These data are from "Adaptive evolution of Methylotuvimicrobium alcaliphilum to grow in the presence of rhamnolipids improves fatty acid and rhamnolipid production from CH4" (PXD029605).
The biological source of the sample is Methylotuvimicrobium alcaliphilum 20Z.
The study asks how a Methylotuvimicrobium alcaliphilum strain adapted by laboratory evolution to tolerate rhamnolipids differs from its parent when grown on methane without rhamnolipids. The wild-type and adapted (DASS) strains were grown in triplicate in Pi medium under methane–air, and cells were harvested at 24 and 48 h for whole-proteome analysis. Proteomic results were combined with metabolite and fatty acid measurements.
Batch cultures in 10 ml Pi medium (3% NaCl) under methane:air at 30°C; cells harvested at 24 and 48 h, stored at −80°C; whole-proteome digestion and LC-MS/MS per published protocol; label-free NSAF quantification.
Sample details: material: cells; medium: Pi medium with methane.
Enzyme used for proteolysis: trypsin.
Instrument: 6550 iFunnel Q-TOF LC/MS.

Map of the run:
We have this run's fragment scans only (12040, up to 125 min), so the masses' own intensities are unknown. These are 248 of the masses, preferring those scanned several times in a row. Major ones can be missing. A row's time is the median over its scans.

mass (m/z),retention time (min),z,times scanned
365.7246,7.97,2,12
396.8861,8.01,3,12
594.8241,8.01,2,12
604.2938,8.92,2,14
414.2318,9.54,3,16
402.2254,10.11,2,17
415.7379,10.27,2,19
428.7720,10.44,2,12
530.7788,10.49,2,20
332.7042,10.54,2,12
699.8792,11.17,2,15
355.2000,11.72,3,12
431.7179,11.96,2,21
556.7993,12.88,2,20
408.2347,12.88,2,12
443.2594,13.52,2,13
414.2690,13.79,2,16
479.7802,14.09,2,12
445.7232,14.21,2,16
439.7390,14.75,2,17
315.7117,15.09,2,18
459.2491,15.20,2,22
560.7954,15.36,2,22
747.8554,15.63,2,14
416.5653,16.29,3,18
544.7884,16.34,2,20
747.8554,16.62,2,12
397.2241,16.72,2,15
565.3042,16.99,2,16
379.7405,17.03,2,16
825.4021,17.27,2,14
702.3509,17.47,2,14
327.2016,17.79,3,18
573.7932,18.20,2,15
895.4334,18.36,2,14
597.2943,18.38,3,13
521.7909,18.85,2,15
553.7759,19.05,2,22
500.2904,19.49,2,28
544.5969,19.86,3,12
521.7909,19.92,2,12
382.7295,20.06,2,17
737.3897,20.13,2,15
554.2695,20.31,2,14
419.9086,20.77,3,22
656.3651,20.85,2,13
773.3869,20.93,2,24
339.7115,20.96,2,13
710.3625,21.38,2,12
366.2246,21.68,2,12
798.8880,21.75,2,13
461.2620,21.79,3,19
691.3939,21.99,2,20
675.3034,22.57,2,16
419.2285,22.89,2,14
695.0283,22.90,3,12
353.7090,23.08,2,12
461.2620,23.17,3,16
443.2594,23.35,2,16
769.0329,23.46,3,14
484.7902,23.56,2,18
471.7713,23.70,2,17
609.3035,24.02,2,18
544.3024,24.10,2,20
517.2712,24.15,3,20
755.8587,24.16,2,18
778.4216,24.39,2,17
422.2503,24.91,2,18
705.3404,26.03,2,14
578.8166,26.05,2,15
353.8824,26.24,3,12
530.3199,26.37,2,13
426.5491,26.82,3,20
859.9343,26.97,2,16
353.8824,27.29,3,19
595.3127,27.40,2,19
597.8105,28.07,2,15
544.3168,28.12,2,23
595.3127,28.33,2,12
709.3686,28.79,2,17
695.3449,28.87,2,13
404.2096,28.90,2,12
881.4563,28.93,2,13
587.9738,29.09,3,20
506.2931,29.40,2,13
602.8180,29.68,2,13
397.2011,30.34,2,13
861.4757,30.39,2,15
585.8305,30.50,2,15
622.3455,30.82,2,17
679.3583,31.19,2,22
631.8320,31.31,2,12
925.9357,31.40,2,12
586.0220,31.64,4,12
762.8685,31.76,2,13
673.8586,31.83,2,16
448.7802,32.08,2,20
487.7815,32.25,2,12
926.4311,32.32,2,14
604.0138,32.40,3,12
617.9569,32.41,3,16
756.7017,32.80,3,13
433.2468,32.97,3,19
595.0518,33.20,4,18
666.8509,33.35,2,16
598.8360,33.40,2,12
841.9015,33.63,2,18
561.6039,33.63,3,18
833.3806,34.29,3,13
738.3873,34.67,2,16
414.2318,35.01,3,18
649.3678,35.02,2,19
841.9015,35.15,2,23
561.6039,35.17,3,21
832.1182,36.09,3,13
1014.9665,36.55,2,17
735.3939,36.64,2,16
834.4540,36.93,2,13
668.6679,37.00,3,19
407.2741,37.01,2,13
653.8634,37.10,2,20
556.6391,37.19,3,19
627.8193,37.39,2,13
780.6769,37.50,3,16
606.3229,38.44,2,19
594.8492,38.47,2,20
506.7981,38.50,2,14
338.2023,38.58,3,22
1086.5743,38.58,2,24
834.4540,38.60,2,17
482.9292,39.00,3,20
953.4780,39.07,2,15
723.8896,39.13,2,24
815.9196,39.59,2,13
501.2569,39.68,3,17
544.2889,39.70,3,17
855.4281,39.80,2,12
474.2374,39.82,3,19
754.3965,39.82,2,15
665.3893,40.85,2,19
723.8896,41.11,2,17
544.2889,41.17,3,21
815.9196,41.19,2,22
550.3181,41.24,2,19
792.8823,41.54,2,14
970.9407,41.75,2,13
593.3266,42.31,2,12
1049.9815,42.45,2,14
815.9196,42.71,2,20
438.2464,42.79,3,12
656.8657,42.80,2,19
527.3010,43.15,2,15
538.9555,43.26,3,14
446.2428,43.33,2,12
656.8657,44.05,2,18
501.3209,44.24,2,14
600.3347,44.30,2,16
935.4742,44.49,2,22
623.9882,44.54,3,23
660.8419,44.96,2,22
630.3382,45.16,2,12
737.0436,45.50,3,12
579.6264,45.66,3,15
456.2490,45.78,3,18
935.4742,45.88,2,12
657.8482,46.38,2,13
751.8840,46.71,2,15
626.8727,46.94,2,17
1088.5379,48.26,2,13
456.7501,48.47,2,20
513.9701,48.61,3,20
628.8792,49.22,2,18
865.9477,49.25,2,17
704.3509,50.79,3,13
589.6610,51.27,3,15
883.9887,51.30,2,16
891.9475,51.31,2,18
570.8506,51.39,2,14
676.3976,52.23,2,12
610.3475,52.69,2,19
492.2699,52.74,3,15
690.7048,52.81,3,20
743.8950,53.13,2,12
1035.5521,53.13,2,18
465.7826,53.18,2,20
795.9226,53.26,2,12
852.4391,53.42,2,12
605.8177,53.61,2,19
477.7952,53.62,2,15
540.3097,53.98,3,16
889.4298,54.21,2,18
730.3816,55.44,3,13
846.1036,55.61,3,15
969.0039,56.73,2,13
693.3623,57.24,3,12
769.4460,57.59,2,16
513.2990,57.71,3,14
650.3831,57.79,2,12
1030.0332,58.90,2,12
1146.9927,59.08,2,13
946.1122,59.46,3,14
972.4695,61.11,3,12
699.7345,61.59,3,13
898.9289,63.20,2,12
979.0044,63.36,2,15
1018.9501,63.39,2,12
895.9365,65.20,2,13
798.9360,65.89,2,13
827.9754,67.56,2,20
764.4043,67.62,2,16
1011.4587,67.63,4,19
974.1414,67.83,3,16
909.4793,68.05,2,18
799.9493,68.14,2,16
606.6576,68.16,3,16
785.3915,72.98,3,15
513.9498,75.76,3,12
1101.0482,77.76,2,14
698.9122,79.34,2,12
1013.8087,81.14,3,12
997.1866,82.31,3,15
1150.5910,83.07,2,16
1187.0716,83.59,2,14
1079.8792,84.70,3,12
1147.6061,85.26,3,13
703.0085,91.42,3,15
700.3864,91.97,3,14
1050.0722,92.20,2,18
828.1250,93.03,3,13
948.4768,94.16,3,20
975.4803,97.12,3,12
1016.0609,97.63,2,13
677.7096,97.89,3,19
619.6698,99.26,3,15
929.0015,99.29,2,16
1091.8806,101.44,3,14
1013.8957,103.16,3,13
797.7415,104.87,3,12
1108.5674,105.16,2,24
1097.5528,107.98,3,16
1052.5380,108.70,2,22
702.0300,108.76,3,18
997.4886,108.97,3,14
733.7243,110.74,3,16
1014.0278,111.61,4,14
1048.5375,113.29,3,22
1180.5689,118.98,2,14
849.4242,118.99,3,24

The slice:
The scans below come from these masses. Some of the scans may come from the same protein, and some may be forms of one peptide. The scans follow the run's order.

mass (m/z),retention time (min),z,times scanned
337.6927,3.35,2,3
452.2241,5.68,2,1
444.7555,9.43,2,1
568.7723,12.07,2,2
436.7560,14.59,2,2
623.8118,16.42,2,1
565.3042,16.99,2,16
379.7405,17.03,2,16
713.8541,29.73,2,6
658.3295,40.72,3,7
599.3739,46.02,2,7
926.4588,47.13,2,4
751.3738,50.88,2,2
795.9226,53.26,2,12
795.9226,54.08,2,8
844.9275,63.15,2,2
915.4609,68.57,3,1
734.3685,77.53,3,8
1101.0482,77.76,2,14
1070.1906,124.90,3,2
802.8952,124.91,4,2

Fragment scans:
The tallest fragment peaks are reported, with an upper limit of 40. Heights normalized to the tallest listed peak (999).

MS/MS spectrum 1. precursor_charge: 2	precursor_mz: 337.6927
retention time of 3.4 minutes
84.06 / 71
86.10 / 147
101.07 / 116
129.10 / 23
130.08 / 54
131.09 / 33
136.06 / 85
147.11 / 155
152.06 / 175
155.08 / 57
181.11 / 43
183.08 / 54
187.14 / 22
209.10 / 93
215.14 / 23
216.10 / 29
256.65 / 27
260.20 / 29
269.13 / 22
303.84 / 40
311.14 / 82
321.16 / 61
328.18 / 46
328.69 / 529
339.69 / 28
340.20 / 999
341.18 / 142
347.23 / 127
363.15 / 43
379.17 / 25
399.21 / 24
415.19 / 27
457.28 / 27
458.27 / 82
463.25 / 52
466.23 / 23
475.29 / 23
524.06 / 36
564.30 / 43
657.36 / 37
Likeliest peptide: unknown

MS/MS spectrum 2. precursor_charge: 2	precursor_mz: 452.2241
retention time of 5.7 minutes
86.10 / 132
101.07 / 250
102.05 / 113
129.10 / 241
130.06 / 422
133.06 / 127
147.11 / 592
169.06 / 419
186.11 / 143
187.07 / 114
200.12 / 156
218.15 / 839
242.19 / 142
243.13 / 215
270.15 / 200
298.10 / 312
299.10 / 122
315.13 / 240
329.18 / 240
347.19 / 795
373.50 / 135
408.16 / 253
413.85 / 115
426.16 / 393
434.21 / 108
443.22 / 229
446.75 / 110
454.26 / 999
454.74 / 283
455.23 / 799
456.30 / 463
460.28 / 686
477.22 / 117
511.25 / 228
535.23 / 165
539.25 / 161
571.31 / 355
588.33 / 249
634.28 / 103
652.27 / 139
Likeliest peptide: EGEQIEAK (0.99)
From: 30S ribosomal protein S1 (rpsA, G4SWF8)
Assigned peaks: 86.10 [immonium L/I]; 101.07 [immonium Q]; 102.05 [a1]; 129.10 [y1-18]; 147.11 [y1]; 169.06 [b2-18]; 187.07 [b2]; 218.15 [y2]; 243.13 [int(IE)]; 298.10 [b3-18]; 315.13 [int(GEQ)]; 329.18 [y3-18]; 347.19 [y3]; 426.16 [b4-18]; 443.22 [parent-18^2+]; 460.28 [y4]; 539.25 [b5-18]; 571.31 [y5-17]; 588.33 [y5]

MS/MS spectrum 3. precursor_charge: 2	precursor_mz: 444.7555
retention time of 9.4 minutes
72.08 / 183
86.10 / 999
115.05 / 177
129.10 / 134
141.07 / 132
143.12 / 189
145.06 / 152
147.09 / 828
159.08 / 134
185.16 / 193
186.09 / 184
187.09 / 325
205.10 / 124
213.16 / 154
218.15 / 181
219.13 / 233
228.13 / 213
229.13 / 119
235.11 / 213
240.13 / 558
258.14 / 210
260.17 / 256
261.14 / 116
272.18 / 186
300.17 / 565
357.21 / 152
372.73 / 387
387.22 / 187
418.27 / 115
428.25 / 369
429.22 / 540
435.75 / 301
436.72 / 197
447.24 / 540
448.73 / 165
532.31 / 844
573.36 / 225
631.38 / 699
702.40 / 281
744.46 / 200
Likeliest peptide: GSLVNGTIK (0.90)
From: 30S ribosomal protein S1 (rpsA, G4SWF8)
Assigned peaks: 72.08 [immonium V]; 86.10 [immonium L/I]; 129.10 [y1-18]; 141.07 [int(GT-18)]; 159.08 [int(GT)]; 185.16 [int(LV-28)]; 213.16 [int(LV)]; 240.13 [b3-18]; 258.14 [b3]; 357.21 [b4]; 372.73 [y7^2+]; 418.27 [y4]; 435.75 [parent-18^2+]; 532.31 [y5]; 631.38 [y6]; 744.46 [y7]

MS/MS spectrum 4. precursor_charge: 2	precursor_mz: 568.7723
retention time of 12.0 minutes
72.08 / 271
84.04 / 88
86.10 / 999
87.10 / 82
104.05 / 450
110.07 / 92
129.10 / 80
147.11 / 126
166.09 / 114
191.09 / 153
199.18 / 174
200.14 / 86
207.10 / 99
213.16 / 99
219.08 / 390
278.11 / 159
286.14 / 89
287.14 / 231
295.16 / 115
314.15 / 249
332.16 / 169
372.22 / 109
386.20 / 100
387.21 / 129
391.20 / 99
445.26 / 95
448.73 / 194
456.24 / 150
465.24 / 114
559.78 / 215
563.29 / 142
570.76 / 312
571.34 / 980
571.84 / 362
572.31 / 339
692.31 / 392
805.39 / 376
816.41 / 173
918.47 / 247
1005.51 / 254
Likeliest peptide: MSIIEEGTEK (0.90)
From: Alpha-1,4 glucan phosphorylase (ggp, G4SYC9)
Assigned peaks: 84.04 [immonium E-18]; 86.10 [immonium L/I]; 104.05 [immonium M]; 129.10 [y1-18]; 147.11 [y1]; 191.09 [a2]; 219.08 [b2]; 314.15 [b3-18]; 332.16 [b3]; 559.78 [parent-18^2+]; 692.31 [y6]; 805.39 [y7]; 918.47 [y8]; 1005.51 [y9]

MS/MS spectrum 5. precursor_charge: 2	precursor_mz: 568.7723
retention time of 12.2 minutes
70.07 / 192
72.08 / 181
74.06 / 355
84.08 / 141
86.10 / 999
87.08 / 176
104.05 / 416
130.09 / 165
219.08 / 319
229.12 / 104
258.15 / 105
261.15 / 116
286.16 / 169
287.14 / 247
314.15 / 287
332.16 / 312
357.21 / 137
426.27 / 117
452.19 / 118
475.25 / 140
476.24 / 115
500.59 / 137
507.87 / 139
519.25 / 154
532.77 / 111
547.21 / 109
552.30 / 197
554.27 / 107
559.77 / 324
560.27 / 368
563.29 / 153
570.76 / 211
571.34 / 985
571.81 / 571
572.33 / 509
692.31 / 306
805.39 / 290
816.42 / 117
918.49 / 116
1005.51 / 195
Same precursor as scan 4 and at about the same time. The peaks in common include scan 4's b2, b3, y6, y7, y8 and y9.
Likeliest peptide: MSIIEEGTEK (0.90)
From: Alpha-1,4 glucan phosphorylase (ggp, G4SYC9)
Assigned peaks: 74.06 [immonium T]; 86.10 [immonium L/I]; 104.05 [immonium M]; 130.09 [y1-17]; 219.08 [b2]; 258.15 [y2-18]; 314.15 [b3-18]; 332.16 [b3]; 559.77 [parent-18^2+]; 560.27 [parent-17^2+]; 692.31 [y6]; 805.39 [y7]; 918.49 [y8]; 1005.51 [y9]

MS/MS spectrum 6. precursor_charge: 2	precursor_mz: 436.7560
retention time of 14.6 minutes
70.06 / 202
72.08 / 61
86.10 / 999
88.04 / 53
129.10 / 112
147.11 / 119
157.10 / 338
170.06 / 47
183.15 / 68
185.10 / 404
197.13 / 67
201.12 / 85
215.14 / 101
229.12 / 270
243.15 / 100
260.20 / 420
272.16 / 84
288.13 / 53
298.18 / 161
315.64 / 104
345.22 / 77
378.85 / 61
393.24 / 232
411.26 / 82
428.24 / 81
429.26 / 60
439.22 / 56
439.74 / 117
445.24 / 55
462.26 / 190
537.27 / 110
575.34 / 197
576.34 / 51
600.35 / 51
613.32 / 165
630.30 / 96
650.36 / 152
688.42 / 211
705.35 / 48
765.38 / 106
Likeliest peptide: LPSLSLDK (0.80); another sequence or form (0.20)
From: Alpha-1,4 glucan phosphorylase (ggp, G4SYC9), if the peptide is right
Assigned peaks: 70.06 [immonium P]; 86.10 [immonium L/I]; 88.04 [immonium D]; 147.11 [y1]; 183.15 [a2]; 298.18 [b3]; 411.26 [b4]; 428.24 [parent-17^2+]; 462.26 [y4]; 575.34 [y5]; 613.32 [int(PSLSLD)]

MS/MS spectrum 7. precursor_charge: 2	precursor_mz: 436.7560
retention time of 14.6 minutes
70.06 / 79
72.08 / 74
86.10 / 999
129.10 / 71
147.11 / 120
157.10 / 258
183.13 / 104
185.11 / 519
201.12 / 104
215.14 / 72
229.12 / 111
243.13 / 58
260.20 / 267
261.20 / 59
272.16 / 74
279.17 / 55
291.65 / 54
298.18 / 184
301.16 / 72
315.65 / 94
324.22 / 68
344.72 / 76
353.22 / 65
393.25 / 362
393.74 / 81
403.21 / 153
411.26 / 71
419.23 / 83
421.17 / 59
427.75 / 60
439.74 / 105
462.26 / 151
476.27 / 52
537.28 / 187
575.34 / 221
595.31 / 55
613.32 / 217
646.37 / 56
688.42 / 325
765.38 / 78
Likeliest peptide: LPSLSLDK (0.85); another sequence or form (0.15)
From: Alpha-1,4 glucan phosphorylase (ggp, G4SYC9)
Assigned peaks: 70.06 [immonium P]; 86.10 [immonium L/I]; 129.10 [y1-18]; 147.11 [y1]; 279.17 [y5-18^2+]; 298.18 [b3]; 393.25 [b4-18]; 411.26 [b4]; 427.75 [parent-18^2+]; 462.26 [y4]; 575.34 [y5]; 613.32 [int(PSLSLD)]

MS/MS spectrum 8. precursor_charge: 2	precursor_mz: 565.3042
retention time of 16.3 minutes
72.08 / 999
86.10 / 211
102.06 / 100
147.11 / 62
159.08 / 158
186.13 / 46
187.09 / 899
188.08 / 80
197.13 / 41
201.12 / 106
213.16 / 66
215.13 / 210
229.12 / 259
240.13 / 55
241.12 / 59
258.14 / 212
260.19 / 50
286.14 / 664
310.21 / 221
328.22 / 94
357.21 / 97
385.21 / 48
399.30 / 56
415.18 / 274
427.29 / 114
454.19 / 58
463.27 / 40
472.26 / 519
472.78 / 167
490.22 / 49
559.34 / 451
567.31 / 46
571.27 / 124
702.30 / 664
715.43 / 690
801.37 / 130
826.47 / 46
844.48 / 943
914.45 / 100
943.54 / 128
Likeliest peptide: DAVEGVPTTLK (0.99)
From: Large ribosomal subunit protein bL12 (rplL, G4STM6)
Assigned peaks: 72.08 [immonium V]; 86.10 [immonium L/I]; 102.06 [immonium E]; 147.11 [y1]; 159.08 [a2]; 197.13 [int(VP)]; 201.12 [int(VE-28)]; 229.12 [int(VE)]; 258.14 [a3]; 260.19 [y2]; 286.14 [b3]; 385.21 [int(VEGV)]; 415.18 [b4]; 454.19 [b5-18]; 463.27 [y9-18^2+]; 559.34 [y5]; 571.27 [b6]; 715.43 [y7]; 826.47 [y8-18]; 844.48 [y8]; 943.54 [y9]

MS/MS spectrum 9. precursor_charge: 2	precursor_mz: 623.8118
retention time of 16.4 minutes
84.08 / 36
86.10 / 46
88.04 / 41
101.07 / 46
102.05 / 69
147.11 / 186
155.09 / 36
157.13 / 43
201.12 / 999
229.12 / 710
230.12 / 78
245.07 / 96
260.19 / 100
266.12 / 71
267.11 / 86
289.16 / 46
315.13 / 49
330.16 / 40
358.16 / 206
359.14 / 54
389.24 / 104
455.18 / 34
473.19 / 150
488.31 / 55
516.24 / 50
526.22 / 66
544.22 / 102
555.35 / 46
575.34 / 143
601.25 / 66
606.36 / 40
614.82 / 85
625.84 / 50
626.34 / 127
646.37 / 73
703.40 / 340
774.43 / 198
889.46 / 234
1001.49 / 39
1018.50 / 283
Likeliest peptide: DLEDAGASVEIK (0.99)
From: Large ribosomal subunit protein bL12 (rplL, G4STM6)
Assigned peaks: 84.08 [immonium K-17]; 86.10 [immonium L/I]; 88.04 [a1]; 102.05 [immonium E]; 147.11 [y1]; 201.12 [a2]; 229.12 [b2]; 245.07 [int(ED)]; 260.19 [y2]; 330.16 [a3]; 358.16 [b3]; 389.24 [y3]; 455.18 [b4-18]; 473.19 [b4]; 488.31 [y4]; 544.22 [b5]; 575.34 [y5]; 601.25 [b6]; 646.37 [y6]; 703.40 [y7]; 774.43 [y8]; 889.46 [y9]; 1018.50 [y10]

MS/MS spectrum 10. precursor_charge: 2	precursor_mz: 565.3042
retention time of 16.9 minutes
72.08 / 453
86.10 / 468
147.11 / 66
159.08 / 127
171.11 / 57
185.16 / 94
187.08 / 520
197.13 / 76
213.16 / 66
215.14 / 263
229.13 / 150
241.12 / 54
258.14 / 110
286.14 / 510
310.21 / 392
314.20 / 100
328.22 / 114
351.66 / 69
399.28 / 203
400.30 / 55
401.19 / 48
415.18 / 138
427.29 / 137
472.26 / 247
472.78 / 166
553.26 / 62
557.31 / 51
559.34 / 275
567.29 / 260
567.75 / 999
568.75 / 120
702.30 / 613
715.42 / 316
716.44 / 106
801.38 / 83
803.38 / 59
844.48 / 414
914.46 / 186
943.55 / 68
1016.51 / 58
Same precursor as scan 8. Recurring here: that scan's b3, b4, y1, y5, y7, y8 and y9.
Likeliest peptide: DAVEGVPTTLK (0.99)
From: Large ribosomal subunit protein bL12 (rplL, G4STM6)
Assigned peaks: 72.08 [immonium V]; 86.10 [immonium L/I]; 147.11 [y1]; 159.08 [a2]; 258.14 [a3]; 286.14 [b3]; 415.18 [b4]; 553.26 [b6-18]; 559.34 [y5]; 715.42 [y7]; 844.48 [y8]; 943.55 [y9]

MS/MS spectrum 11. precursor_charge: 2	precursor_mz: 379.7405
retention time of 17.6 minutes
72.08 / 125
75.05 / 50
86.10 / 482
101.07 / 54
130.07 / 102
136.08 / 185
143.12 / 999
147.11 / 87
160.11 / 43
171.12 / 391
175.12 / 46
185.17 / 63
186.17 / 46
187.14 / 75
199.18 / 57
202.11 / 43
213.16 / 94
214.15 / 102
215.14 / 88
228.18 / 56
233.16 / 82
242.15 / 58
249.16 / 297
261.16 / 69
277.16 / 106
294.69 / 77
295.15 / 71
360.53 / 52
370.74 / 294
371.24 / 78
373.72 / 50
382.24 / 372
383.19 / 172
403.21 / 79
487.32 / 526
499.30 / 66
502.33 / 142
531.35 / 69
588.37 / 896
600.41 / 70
Likeliest peptide: GITGLGLK (0.70); another sequence or form (0.30)
From: Large ribosomal subunit protein bL12 (rplL, G4STM6), if the peptide is right
Assigned peaks: 86.10 [immonium L/I]; 143.12 [a2]; 147.11 [y1]; 171.12 [b2]; 187.14 [int(IT-28)]; 215.14 [int(IT)]; 294.69 [y6^2+]; 370.74 [parent-18^2+]; 371.24 [parent-17^2+]; 487.32 [y5]; 588.37 [y6]

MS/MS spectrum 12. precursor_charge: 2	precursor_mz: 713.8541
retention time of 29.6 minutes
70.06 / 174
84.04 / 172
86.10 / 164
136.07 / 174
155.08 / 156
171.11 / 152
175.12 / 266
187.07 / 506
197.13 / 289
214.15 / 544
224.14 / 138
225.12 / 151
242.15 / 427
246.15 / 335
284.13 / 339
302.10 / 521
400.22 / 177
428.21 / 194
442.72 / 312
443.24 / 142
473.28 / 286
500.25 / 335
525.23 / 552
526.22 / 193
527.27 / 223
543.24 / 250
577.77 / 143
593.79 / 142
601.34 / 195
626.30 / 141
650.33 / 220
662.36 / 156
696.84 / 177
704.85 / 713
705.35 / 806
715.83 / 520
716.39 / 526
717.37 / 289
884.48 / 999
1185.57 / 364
Likeliest peptide: QLGEDPWQNIAR (0.99)
From: 30S ribosomal protein S1 (rpsA, G4SWF8)
Assigned peaks: 70.06 [immonium P]; 86.10 [immonium L/I]; 175.12 [y1]; 214.15 [a2]; 224.14 [b2-18]; 225.12 [b2-17]; 242.15 [b2]; 246.15 [y2]; 302.10 [int(GED)]; 400.22 [a4]; 428.21 [b4]; 473.28 [y4]; 500.25 [y8^2+]; 525.23 [b5-18]; 526.22 [b5-17]; 543.24 [b5]; 601.34 [y5]; 704.85 [parent-18^2+]; 705.35 [parent-18^2+ isotope]; 884.48 [y7]; 1185.57 [y10]

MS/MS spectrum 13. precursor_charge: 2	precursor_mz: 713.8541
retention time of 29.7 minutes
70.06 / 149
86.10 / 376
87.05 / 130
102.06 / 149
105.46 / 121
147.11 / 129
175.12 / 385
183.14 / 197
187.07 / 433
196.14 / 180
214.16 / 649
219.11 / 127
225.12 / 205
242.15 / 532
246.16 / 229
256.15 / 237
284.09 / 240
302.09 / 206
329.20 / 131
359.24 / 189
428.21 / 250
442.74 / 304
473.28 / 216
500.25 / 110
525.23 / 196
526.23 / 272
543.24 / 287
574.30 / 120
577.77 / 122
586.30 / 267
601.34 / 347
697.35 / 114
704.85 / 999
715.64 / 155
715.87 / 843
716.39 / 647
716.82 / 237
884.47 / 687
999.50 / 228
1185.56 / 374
The same precursor as scan 12 and at about the same time. Shared peaks include scan 12's b5, y1, y2, y4, y5, y7, y8^2+ and y10.
Likeliest peptide: QLGEDPWQNIAR (0.99)
From: 30S ribosomal protein S1 (rpsA, G4SWF8)
Assigned peaks: 70.06 [immonium P]; 86.10 [immonium L/I]; 87.05 [immonium N]; 102.06 [immonium E]; 175.12 [y1]; 187.07 [int(GE)]; 214.16 [a2]; 225.12 [b2-17]; 242.15 [b2]; 246.16 [y2]; 359.24 [y3]; 428.21 [b4]; 442.74 [y7^2+]; 473.28 [y4]; 500.25 [y8^2+]; 525.23 [b5-18]; 543.24 [b5]; 601.34 [y5]; 704.85 [parent-18^2+]; 884.47 [y7]; 999.50 [y8]; 1185.56 [y10]

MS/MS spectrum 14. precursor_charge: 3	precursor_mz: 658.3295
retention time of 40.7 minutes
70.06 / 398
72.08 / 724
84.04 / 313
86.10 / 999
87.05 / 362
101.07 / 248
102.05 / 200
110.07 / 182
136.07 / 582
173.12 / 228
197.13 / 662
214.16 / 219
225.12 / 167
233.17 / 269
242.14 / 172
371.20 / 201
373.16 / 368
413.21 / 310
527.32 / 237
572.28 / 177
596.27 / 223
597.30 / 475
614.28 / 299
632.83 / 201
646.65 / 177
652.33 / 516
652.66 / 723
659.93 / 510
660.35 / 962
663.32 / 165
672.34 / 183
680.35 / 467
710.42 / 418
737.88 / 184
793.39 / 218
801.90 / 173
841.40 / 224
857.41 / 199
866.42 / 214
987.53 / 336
Likeliest peptide: QLEQDPFQNYLALHEK (0.90)
From: 30S ribosomal protein S1 (rpsA, G4SWF8)
Assigned peaks: 70.06 [immonium P]; 84.04 [immonium E-18]; 86.10 [immonium L/I]; 102.05 [immonium E]; 110.07 [immonium H]; 136.07 [immonium Y]; 214.16 [a2]; 225.12 [b2-17]; 371.20 [b3]; 413.21 [y3]; 596.27 [b5-18]; 614.28 [b5]; 652.33 [parent-18^3+]; 652.66 [parent-17^3+]; 680.35 [y11^2+]; 710.42 [y6]; 737.88 [y12^2+]; 793.39 [y13-17^2+]; 801.90 [y13^2+]; 857.41 [y14-18^2+]; 866.42 [y14^2+]; 987.53 [y8]

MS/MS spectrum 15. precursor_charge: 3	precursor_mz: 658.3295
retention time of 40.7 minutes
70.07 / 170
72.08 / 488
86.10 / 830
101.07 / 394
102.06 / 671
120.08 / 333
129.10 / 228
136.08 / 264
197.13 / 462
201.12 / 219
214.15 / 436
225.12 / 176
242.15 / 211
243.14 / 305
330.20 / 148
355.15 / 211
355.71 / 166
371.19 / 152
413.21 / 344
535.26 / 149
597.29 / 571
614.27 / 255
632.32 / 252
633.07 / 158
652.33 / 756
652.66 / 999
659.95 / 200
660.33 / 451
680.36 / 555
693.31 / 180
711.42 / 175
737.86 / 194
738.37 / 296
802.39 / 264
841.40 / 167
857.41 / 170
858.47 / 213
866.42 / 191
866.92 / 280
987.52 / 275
The same precursor as scan 14 and at about the same time. The peaks in common include that scan's b3, b5, y3, y8, y11^2+ and y14^2+.
Likeliest peptide: QLEQDPFQNYLALHEK (0.90)
From: 30S ribosomal protein S1 (rpsA, G4SWF8)
Assigned peaks: 70.07 [immonium P]; 86.10 [immonium L/I]; 101.07 [a1]; 102.06 [immonium E]; 120.08 [immonium F]; 129.10 [y1-18]; 136.08 [immonium Y]; 214.15 [a2]; 225.12 [b2-17]; 242.15 [b2]; 355.71 [y6^2+]; 371.19 [b3]; 413.21 [y3]; 614.27 [b5]; 652.33 [parent-18^3+]; 652.66 [parent-17^3+]; 680.36 [y11^2+]; 693.31 [b6-18]; 737.86 [y12^2+]; 857.41 [y14-18^2+]; 866.42 [y14^2+]; 866.92 [y14^2+ isotope]; 987.52 [y8]

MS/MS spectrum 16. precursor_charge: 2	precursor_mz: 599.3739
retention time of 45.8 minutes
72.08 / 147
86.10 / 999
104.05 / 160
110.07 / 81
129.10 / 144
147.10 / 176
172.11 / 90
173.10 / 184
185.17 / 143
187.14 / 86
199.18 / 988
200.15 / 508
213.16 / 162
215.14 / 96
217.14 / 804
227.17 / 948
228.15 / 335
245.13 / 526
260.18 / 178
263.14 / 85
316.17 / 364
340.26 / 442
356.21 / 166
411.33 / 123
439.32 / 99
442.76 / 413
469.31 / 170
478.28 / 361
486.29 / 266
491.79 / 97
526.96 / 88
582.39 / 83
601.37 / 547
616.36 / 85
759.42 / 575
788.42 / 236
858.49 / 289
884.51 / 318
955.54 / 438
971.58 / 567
Likeliest peptide: LILVGDEVVLK (0.90)
From: Phosphate acyltransferase (plsX, G4T3J4)
Assigned peaks: 72.08 [immonium V]; 86.10 [immonium L/I]; 129.10 [y1-18]; 185.17 [int(LV-28)]; 199.18 [a2]; 213.16 [int(LV)]; 227.17 [b2]; 340.26 [b3]; 411.33 [a4]; 439.32 [b4]; 486.29 [y9^2+]; 759.42 [y7]; 858.49 [y8]; 971.58 [y9]

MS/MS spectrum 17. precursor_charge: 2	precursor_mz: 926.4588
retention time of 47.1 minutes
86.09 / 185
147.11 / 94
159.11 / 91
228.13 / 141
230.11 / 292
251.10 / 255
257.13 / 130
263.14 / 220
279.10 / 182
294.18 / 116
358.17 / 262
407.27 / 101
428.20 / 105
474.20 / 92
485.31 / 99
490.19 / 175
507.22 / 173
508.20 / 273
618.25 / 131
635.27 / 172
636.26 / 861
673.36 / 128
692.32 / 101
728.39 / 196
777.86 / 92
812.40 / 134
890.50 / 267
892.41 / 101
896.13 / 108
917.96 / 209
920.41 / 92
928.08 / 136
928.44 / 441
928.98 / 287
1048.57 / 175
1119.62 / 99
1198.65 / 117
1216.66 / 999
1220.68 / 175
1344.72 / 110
Likeliest peptide: DYTQQPAGTPTLGDIFK (0.99)
From: 30S ribosomal protein S1 (rpsA, G4SWF8)
Assigned peaks: 86.09 [immonium L/I]; 147.11 [y1]; 230.11 [int(TQ)]; 257.13 [int(QQ)]; 279.10 [b2]; 294.18 [y2]; 358.17 [int(TQQ)]; 407.27 [y3]; 490.19 [b4-18]; 508.20 [b4]; 618.25 [b5-18]; 636.26 [b5]; 728.39 [y14-17^2+]; 890.50 [y8]; 917.96 [parent-17^2+]; 1048.57 [y10]; 1119.62 [y11]; 1198.65 [y12-18]; 1216.66 [y12]; 1344.72 [y13]

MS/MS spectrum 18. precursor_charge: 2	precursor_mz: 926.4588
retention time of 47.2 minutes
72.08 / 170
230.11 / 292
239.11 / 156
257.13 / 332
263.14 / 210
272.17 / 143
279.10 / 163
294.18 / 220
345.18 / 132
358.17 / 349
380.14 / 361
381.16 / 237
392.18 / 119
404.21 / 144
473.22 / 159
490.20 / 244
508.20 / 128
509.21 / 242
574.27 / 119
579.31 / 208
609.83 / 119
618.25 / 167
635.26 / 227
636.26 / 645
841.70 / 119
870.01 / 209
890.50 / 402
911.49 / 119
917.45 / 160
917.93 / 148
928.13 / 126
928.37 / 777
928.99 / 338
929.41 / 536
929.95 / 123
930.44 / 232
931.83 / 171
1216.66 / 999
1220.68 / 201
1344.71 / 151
Same precursor as scan 17 and at about the same time. Recurring here: scan 17's b2, b4, b5, y2, y8, y12 and y13.
Likeliest peptide: DYTQQPAGTPTLGDIFK (0.90)
From: 30S ribosomal protein S1 (rpsA, G4SWF8)
Assigned peaks: 230.11 [int(AGT)]; 279.10 [b2]; 294.18 [y2]; 358.17 [int(TQQ)]; 380.14 [b3]; 490.20 [b4-18]; 508.20 [b4]; 579.31 [y5]; 618.25 [b5-18]; 636.26 [b5]; 890.50 [y8]; 917.45 [parent-18^2+]; 1216.66 [y12]; 1344.71 [y13]

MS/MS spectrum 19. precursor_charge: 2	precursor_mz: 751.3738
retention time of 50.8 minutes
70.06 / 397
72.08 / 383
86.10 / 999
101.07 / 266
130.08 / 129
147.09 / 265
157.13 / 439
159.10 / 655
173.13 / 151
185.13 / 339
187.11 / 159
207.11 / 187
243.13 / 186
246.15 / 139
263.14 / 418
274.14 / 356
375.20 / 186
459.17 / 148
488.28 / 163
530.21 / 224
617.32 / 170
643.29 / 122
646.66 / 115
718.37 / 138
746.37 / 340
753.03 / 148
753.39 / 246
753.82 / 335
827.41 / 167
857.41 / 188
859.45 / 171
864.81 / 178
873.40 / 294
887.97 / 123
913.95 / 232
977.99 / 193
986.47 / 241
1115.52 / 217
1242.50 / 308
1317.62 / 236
Likeliest peptide: AIDDDLLEEIEAR (0.99)
From: Signal recognition particle receptor FtsY (ftsY, G4SUT1)
Assigned peaks: 86.10 [immonium L/I]; 157.13 [a2]; 185.13 [b2]; 246.15 [y2]; 375.20 [y3]; 459.17 [int(IDDD)]; 488.28 [y4]; 530.21 [b5]; 617.32 [y5]; 643.29 [b6]; 746.37 [y6]; 859.45 [y7]; 1317.62 [y11]

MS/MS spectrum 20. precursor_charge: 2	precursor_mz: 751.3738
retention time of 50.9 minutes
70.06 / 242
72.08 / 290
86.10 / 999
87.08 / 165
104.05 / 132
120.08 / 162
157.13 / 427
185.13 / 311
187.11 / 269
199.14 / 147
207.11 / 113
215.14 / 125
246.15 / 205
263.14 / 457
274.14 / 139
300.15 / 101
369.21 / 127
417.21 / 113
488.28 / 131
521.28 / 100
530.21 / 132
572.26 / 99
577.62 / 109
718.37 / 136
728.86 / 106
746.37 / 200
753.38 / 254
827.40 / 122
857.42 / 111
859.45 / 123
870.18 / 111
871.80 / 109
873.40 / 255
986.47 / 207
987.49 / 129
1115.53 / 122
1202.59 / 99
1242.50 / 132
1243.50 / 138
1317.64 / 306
Same precursor as scan 19 and at about the same time. The peaks in common include scan 19's b2, b5, y2, y4, y6 and y7.
Likeliest peptide: AIDDDLLEEIEAR (0.99)
From: Signal recognition particle receptor FtsY (ftsY, G4SUT1)
Assigned peaks: 86.10 [immonium L/I]; 157.13 [a2]; 185.13 [b2]; 246.15 [y2]; 488.28 [y4]; 530.21 [b5]; 746.37 [y6]; 859.45 [y7]; 1202.59 [y10]

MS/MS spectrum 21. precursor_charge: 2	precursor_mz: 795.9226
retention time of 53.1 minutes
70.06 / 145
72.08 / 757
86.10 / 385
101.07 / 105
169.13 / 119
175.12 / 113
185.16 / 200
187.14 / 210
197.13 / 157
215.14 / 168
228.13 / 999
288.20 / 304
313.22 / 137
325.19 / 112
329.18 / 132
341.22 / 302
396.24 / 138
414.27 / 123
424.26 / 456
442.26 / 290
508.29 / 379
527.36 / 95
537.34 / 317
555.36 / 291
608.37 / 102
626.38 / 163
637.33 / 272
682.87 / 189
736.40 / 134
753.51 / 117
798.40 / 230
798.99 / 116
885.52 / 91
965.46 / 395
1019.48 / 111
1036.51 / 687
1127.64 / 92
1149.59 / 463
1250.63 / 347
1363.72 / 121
Likeliest peptide: GAVITLADNVEGYLR (0.99)
From: 30S ribosomal protein S1 (rpsA, G4SWF8)
Assigned peaks: 72.08 [immonium V]; 86.10 [immonium L/I]; 101.07 [a2]; 175.12 [y1]; 187.14 [int(IT-28)]; 197.13 [int(IT-18)]; 215.14 [int(IT)]; 228.13 [b3]; 288.20 [y2]; 313.22 [a4]; 341.22 [b4]; 414.27 [a5]; 424.26 [b5-18]; 442.26 [b5]; 508.29 [y4]; 527.36 [a6]; 537.34 [b6-18]; 555.36 [b6]; 608.37 [b7-18]; 626.38 [b7]; 637.33 [y5]; 736.40 [y6]; 965.46 [y8]; 1019.48 [y9-17]; 1036.51 [y9]; 1149.59 [y10]; 1250.63 [y11]; 1363.72 [y12]

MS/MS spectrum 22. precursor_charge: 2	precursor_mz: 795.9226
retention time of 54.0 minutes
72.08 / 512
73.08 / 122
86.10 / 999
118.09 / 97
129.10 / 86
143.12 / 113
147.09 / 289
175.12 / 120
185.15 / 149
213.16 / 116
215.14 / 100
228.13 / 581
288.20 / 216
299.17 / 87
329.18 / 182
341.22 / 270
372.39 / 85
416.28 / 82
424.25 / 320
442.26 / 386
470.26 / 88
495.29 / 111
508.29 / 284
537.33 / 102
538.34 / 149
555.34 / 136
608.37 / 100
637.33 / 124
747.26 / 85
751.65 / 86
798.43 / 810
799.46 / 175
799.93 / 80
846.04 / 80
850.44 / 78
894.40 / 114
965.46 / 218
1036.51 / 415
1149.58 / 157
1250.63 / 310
The same precursor as scan 21. Shared peaks include that scan's y1, y2, y4, y5, y8, y9, y10 and y11.
Likeliest peptide: GAVITLADNVEGYLR (0.99)
From: 30S ribosomal protein S1 (rpsA, G4SWF8)
Assigned peaks: 72.08 [immonium V]; 86.10 [immonium L/I]; 175.12 [y1]; 213.16 [int(VI)]; 228.13 [b3]; 288.20 [y2]; 341.22 [b4]; 424.25 [b5-18]; 442.26 [b5]; 508.29 [y4]; 537.33 [b6-18]; 555.34 [b6]; 608.37 [b7-18]; 637.33 [y5]; 850.44 [y7]; 965.46 [y8]; 1036.51 [y9]; 1149.58 [y10]; 1250.63 [y11]

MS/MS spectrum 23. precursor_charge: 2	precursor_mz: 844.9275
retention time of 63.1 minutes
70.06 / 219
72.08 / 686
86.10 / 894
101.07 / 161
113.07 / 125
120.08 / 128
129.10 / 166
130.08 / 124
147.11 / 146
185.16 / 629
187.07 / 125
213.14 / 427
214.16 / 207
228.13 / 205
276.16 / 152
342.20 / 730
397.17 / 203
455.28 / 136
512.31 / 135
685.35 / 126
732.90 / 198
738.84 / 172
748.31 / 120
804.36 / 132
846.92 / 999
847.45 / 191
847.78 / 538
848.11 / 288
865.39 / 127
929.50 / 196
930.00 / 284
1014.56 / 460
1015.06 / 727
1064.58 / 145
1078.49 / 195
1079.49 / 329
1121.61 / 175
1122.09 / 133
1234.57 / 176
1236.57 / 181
Likeliest peptide: LVELGVSDWDIWEK (0.90)
From: (S)-ureidoglycine aminohydrolase cupin domain-containing protein (MEALZ_3944, G4T0J6)
Assigned peaks: 72.08 [immonium V]; 86.10 [immonium L/I]; 129.10 [y1-18]; 130.08 [y1-17]; 185.16 [a2]; 276.16 [y2]; 342.20 [b3]; 455.28 [b4]; 512.31 [b5]; 738.84 [y12^2+]; 1078.49 [y8]; 1234.57 [y10]

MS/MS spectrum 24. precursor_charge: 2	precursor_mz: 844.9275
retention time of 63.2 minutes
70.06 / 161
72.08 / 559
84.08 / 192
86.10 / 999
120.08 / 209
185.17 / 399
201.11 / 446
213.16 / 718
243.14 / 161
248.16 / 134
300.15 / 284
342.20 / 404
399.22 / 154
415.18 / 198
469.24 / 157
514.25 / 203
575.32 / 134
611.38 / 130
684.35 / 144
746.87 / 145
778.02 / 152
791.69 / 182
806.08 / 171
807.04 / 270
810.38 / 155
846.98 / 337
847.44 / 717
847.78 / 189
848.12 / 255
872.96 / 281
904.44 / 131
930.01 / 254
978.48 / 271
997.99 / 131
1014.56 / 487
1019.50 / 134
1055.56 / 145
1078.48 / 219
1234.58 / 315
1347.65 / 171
Same precursor as scan 23 and at about the same time. Shared peaks include that scan's b3, y8 and y10.
Likeliest peptide: LVELGVSDWDIWEK (0.90)
From: (S)-ureidoglycine aminohydrolase cupin domain-containing protein (MEALZ_3944, G4T0J6)
Assigned peaks: 72.08 [immonium V]; 84.08 [immonium K-17]; 86.10 [immonium L/I]; 185.17 [a2]; 213.16 [b2]; 300.15 [int(ELG)]; 342.20 [b3]; 575.32 [y4]; 611.38 [b6]; 1078.48 [y8]; 1234.58 [y10]; 1347.65 [y11]

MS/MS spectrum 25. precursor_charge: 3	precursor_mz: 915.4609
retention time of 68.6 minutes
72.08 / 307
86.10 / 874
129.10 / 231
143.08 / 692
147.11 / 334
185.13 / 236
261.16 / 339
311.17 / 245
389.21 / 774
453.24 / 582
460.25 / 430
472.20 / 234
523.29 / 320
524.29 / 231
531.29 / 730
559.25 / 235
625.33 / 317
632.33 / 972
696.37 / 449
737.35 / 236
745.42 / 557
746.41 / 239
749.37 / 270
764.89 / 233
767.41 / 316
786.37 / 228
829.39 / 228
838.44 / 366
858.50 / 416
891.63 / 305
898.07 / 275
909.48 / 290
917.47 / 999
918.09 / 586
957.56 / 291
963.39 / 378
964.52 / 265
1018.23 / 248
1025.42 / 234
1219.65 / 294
Likeliest peptide: AAAPAAATAAAAEEQTEFDVILTAAGANK (0.99)
From: Large ribosomal subunit protein bL12 (rplL, G4STM6)
Assigned peaks: 72.08 [immonium V]; 86.10 [immonium L/I]; 129.10 [y1-18]; 143.08 [b2]; 261.16 [y2]; 311.17 [b4]; 389.21 [y4]; 453.24 [b6]; 460.25 [y5]; 524.29 [b7]; 531.29 [y6]; 625.33 [b8]; 632.33 [y7]; 696.37 [b9]; 745.42 [y8]; 767.41 [b10]; 838.44 [b11]; 858.50 [y9]; 909.48 [b12]; 957.56 [y10]; 1219.65 [y12]

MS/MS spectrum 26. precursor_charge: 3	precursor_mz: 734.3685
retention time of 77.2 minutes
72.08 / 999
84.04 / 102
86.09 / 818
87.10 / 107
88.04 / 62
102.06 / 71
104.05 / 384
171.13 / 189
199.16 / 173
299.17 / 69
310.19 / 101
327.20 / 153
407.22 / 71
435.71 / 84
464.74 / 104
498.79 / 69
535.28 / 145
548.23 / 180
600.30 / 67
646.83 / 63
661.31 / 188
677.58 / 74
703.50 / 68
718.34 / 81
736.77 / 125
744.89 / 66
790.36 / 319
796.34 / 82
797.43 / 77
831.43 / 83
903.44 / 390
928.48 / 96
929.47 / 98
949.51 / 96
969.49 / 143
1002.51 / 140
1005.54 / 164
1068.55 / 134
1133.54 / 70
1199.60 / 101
Likeliest peptide: VVQLGDEVEVMVLEIDEER (0.90)
From: 30S ribosomal protein S1 (rpsA, G4SWF8)
Assigned peaks: 72.08 [immonium V]; 84.04 [immonium E-18]; 88.04 [immonium D]; 102.06 [immonium E]; 104.05 [immonium M]; 299.17 [int(QLG)]; 327.20 [b3]; 548.23 [y4]; 661.31 [y5]; 790.36 [y6]; 903.44 [y7]; 969.49 [b9]; 1002.51 [y8]; 1068.55 [b10]; 1133.54 [y9]; 1199.60 [b11]

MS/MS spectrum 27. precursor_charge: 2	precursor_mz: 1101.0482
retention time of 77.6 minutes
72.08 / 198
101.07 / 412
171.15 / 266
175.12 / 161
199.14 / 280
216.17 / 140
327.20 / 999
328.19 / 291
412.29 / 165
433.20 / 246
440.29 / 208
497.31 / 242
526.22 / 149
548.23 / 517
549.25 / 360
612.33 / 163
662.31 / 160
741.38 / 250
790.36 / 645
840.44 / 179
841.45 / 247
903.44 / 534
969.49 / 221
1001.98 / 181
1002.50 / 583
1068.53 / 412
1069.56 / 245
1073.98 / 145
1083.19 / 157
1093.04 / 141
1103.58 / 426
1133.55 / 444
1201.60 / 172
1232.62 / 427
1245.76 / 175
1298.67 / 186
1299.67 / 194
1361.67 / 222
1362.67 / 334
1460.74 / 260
Same neutral mass as scan 26, in a different charge state and at about the same time. The peaks in common include that scan's b3, b9, y4, y6, y7, y8 and y9.
Likeliest peptide: VVQLGDEVEVMVLEIDEER (0.99)
From: 30S ribosomal protein S1 (rpsA, G4SWF8)
Assigned peaks: 72.08 [immonium V]; 101.07 [immonium Q]; 171.15 [a2]; 175.12 [y1]; 199.14 [b2]; 327.20 [b3]; 328.19 [int(VEV)]; 412.29 [a4]; 433.20 [y3]; 440.29 [b4]; 497.31 [b5]; 548.23 [y4]; 612.33 [b6]; 741.38 [b7]; 790.36 [y6]; 840.44 [b8]; 903.44 [y7]; 969.49 [b9]; 1001.98 [y17^2+]; 1002.50 [y8]; 1133.55 [y9]; 1232.62 [y10]; 1298.67 [b12]; 1299.67 [b12 isotope]; 1361.67 [y11]; 1362.67 [y11 isotope]; 1460.74 [y12]

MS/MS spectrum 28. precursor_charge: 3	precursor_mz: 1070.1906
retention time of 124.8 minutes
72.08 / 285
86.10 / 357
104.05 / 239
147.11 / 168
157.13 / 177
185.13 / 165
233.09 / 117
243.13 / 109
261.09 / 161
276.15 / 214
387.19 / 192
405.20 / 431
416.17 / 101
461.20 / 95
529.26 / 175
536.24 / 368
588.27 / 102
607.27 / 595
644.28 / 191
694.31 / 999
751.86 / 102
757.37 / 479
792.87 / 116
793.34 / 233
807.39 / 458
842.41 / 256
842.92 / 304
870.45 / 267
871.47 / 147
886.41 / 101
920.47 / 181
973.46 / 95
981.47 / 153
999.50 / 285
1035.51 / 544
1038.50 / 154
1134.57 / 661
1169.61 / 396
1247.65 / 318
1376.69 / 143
Likeliest peptide: AISQEDILEAVSNMTVMEIVDLISAMEEK (0.99)
From: Large ribosomal subunit protein bL12 (rplL, G4STM6)
Assigned peaks: 72.08 [immonium V]; 86.10 [immonium L/I]; 104.05 [immonium M]; 147.11 [y1]; 157.13 [a2]; 185.13 [b2]; 233.09 [int(MT)]; 243.13 [int(LE)]; 261.09 [int(ME)]; 276.15 [y2]; 387.19 [y3-18]; 405.20 [y3]; 461.20 [int(TVME)]; 529.26 [b5]; 536.24 [y4]; 607.27 [y5]; 644.28 [b6]; 694.31 [y6]; 757.37 [b7]; 807.39 [y7]; 870.45 [b8]; 920.47 [y8]; 999.50 [b9]; 1035.51 [y9]; 1134.57 [y10]; 1169.61 [b11]; 1247.65 [y11]; 1376.69 [y12]

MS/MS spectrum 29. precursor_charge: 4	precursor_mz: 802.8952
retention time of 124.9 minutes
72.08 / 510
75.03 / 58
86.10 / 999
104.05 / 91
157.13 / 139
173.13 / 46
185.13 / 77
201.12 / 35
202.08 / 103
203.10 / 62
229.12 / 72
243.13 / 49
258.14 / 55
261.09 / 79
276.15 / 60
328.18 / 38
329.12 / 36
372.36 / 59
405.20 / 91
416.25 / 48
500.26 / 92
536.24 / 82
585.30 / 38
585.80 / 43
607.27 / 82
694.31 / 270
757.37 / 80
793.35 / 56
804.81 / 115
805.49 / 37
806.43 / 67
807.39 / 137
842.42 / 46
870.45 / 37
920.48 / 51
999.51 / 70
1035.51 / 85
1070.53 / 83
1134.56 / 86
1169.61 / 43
The same neutral mass as scan 28, at another charge and at about the same time. Recurring here: that scan's y3, y4, y5, y6, y7, y8, y9 and y10.
Likeliest peptide: AISQEDILEAVSNMTVMEIVDLISAMEEK (0.99)
From: Large ribosomal subunit protein bL12 (rplL, G4STM6)
Assigned peaks: 72.08 [immonium V]; 86.10 [immonium L/I]; 104.05 [immonium M]; 157.13 [a2]; 173.13 [int(IS-28)]; 185.13 [b2]; 201.12 [int(IS)]; 202.08 [int(SN)]; 203.10 [y3^2+]; 229.12 [int(DI)]; 243.13 [int(LE)]; 258.14 [y2-18]; 261.09 [int(ME)]; 276.15 [y2]; 328.18 [int(IVD)]; 405.20 [y3]; 536.24 [y4]; 607.27 [y5]; 694.31 [y6]; 757.37 [b7]; 807.39 [y7]; 870.45 [b8]; 920.48 [y8]; 999.51 [b9]; 1035.51 [y9]; 1070.53 [b10]; 1134.56 [y10]; 1169.61 [b11]

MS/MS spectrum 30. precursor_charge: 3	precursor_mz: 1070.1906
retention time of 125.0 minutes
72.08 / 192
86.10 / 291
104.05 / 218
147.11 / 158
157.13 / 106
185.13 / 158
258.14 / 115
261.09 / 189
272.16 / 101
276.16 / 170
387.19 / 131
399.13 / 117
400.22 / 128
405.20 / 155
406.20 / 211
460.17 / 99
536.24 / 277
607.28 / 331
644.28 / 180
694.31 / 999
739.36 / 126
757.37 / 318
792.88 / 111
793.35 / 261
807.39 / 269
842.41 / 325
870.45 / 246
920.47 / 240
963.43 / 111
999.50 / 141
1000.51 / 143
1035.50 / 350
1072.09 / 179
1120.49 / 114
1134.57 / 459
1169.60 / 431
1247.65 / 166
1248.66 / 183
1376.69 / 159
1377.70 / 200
The same precursor as scan 28 and at about the same time. Shared peaks include scan 28's y5, y6, y7, y8, y9, y10, y11 and y12.
Likeliest peptide: AISQEDILEAVSNMTVMEIVDLISAMEEK (0.99)
From: Large ribosomal subunit protein bL12 (rplL, G4STM6)
Assigned peaks: 72.08 [immonium V]; 86.10 [immonium L/I]; 104.05 [immonium M]; 147.11 [y1]; 157.13 [a2]; 185.13 [b2]; 258.14 [y2-18]; 261.09 [int(ME)]; 272.16 [b3]; 276.16 [y2]; 387.19 [y3-18]; 400.22 [b4]; 405.20 [y3]; 460.17 [int(SQED)]; 536.24 [y4]; 607.28 [y5]; 644.28 [b6]; 694.31 [y6]; 739.36 [b7-18]; 757.37 [b7]; 807.39 [y7]; 870.45 [b8]; 920.47 [y8]; 999.50 [b9]; 1000.51 [b9 isotope]; 1035.50 [y9]; 1134.57 [y10]; 1169.60 [b11]; 1247.65 [y11]; 1248.66 [y11 isotope]; 1376.69 [y12]; 1377.70 [y12 isotope]

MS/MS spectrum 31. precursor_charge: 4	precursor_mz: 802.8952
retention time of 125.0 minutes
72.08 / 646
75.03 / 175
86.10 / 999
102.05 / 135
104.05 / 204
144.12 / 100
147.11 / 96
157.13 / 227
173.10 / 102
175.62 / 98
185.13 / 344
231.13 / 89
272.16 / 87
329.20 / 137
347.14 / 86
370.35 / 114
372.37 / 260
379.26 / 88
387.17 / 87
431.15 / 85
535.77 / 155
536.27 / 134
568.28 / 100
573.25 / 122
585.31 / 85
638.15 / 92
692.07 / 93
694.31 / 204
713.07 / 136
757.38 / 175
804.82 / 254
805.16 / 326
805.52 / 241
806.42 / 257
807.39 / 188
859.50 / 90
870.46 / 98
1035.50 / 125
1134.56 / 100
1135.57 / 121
The same precursor as scan 29 and at about the same time. The peaks in common include that scan's b2, b7, b8, y6, y7, y9 and y10.
Likeliest peptide: AISQEDILEAVSNMTVMEIVDLISAMEEK (0.90)
From: Large ribosomal subunit protein bL12 (rplL, G4STM6)
Assigned peaks: 72.08 [immonium V]; 86.10 [immonium L/I]; 102.05 [immonium E]; 104.05 [immonium M]; 147.11 [y1]; 157.13 [a2]; 185.13 [b2]; 272.16 [b3]; 347.14 [int(NMT)]; 694.31 [y6]; 757.38 [b7]; 807.39 [y7]; 870.46 [b8]; 1035.50 [y9]; 1134.56 [y10]; 1135.57 [y10 isotope]

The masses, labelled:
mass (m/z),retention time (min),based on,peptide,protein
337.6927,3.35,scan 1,no label,-
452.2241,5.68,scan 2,EGEQIEAK,rpsA
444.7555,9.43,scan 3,GSLVNGTIK,rpsA
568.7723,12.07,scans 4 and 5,MSIIEEGTEK,ggp
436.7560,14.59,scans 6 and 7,LPSLSLDK,ggp
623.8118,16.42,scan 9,DLEDAGASVEIK,rplL
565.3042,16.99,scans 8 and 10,DAVEGVPTTLK,rplL
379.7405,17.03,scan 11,GITGLGLK (uncertain),"rplL, if the peptide is right"
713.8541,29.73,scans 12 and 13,QLGEDPWQNIAR,rpsA
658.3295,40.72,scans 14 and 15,QLEQDPFQNYLALHEK,rpsA
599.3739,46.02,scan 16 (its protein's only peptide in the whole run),LILVGDEVVLK,plsX (rests on one peptide)
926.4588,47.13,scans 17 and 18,DYTQQPAGTPTLGDIFK,rpsA
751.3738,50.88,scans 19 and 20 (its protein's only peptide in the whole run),AIDDDLLEEIEAR,ftsY (rests on one peptide)
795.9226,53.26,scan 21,GAVITLADNVEGYLR,rpsA
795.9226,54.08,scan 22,GAVITLADNVEGYLR,rpsA
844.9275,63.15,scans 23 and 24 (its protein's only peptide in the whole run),LVELGVSDWDIWEK,(S)-ureidoglycine aminohydrolase cupin domain-containing protein (G4T0J6) (rests on one peptide)
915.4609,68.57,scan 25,AAAPAAATAAAAEEQTEFDVILTAAGANK,rplL
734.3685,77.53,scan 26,VVQLGDEVEVMVLEIDEER,rpsA
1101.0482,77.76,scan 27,VVQLGDEVEVMVLEIDEER,rpsA
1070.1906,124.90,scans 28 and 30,AISQEDILEAVSNMTVMEIVDLISAMEEK,rplL
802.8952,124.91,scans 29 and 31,AISQEDILEAVSNMTVMEIVDLISAMEEK,rplL

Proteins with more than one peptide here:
- Scans 2, 3, 12, 13, 14, 15, 17, 18, 21, 22, 26 and 27: 7 peptides of 30S ribosomal protein S1 (rpsA, G4SWF8). These scans cover residues 261-272, 321-339, 435-459, 465-479, 497-504 and 533-549 of its 553 residues.
- Scans 4, 5 and 7: 2 peptides of Alpha-1,4 glucan phosphorylase (ggp, G4SYC9). These scans cover residues 31-38 and 440-449 of its 847 residues. Scan 6 may belong here too.
- Scans 8, 9, 10, 25, 28, 29, 30 and 31: 4 peptides of Large ribosomal subunit protein bL12 (rplL, G4STM6). These scans cover residues 2-30, 39-67, 87-97 and 111-122 of its 122 residues. Scan 11 may belong here too.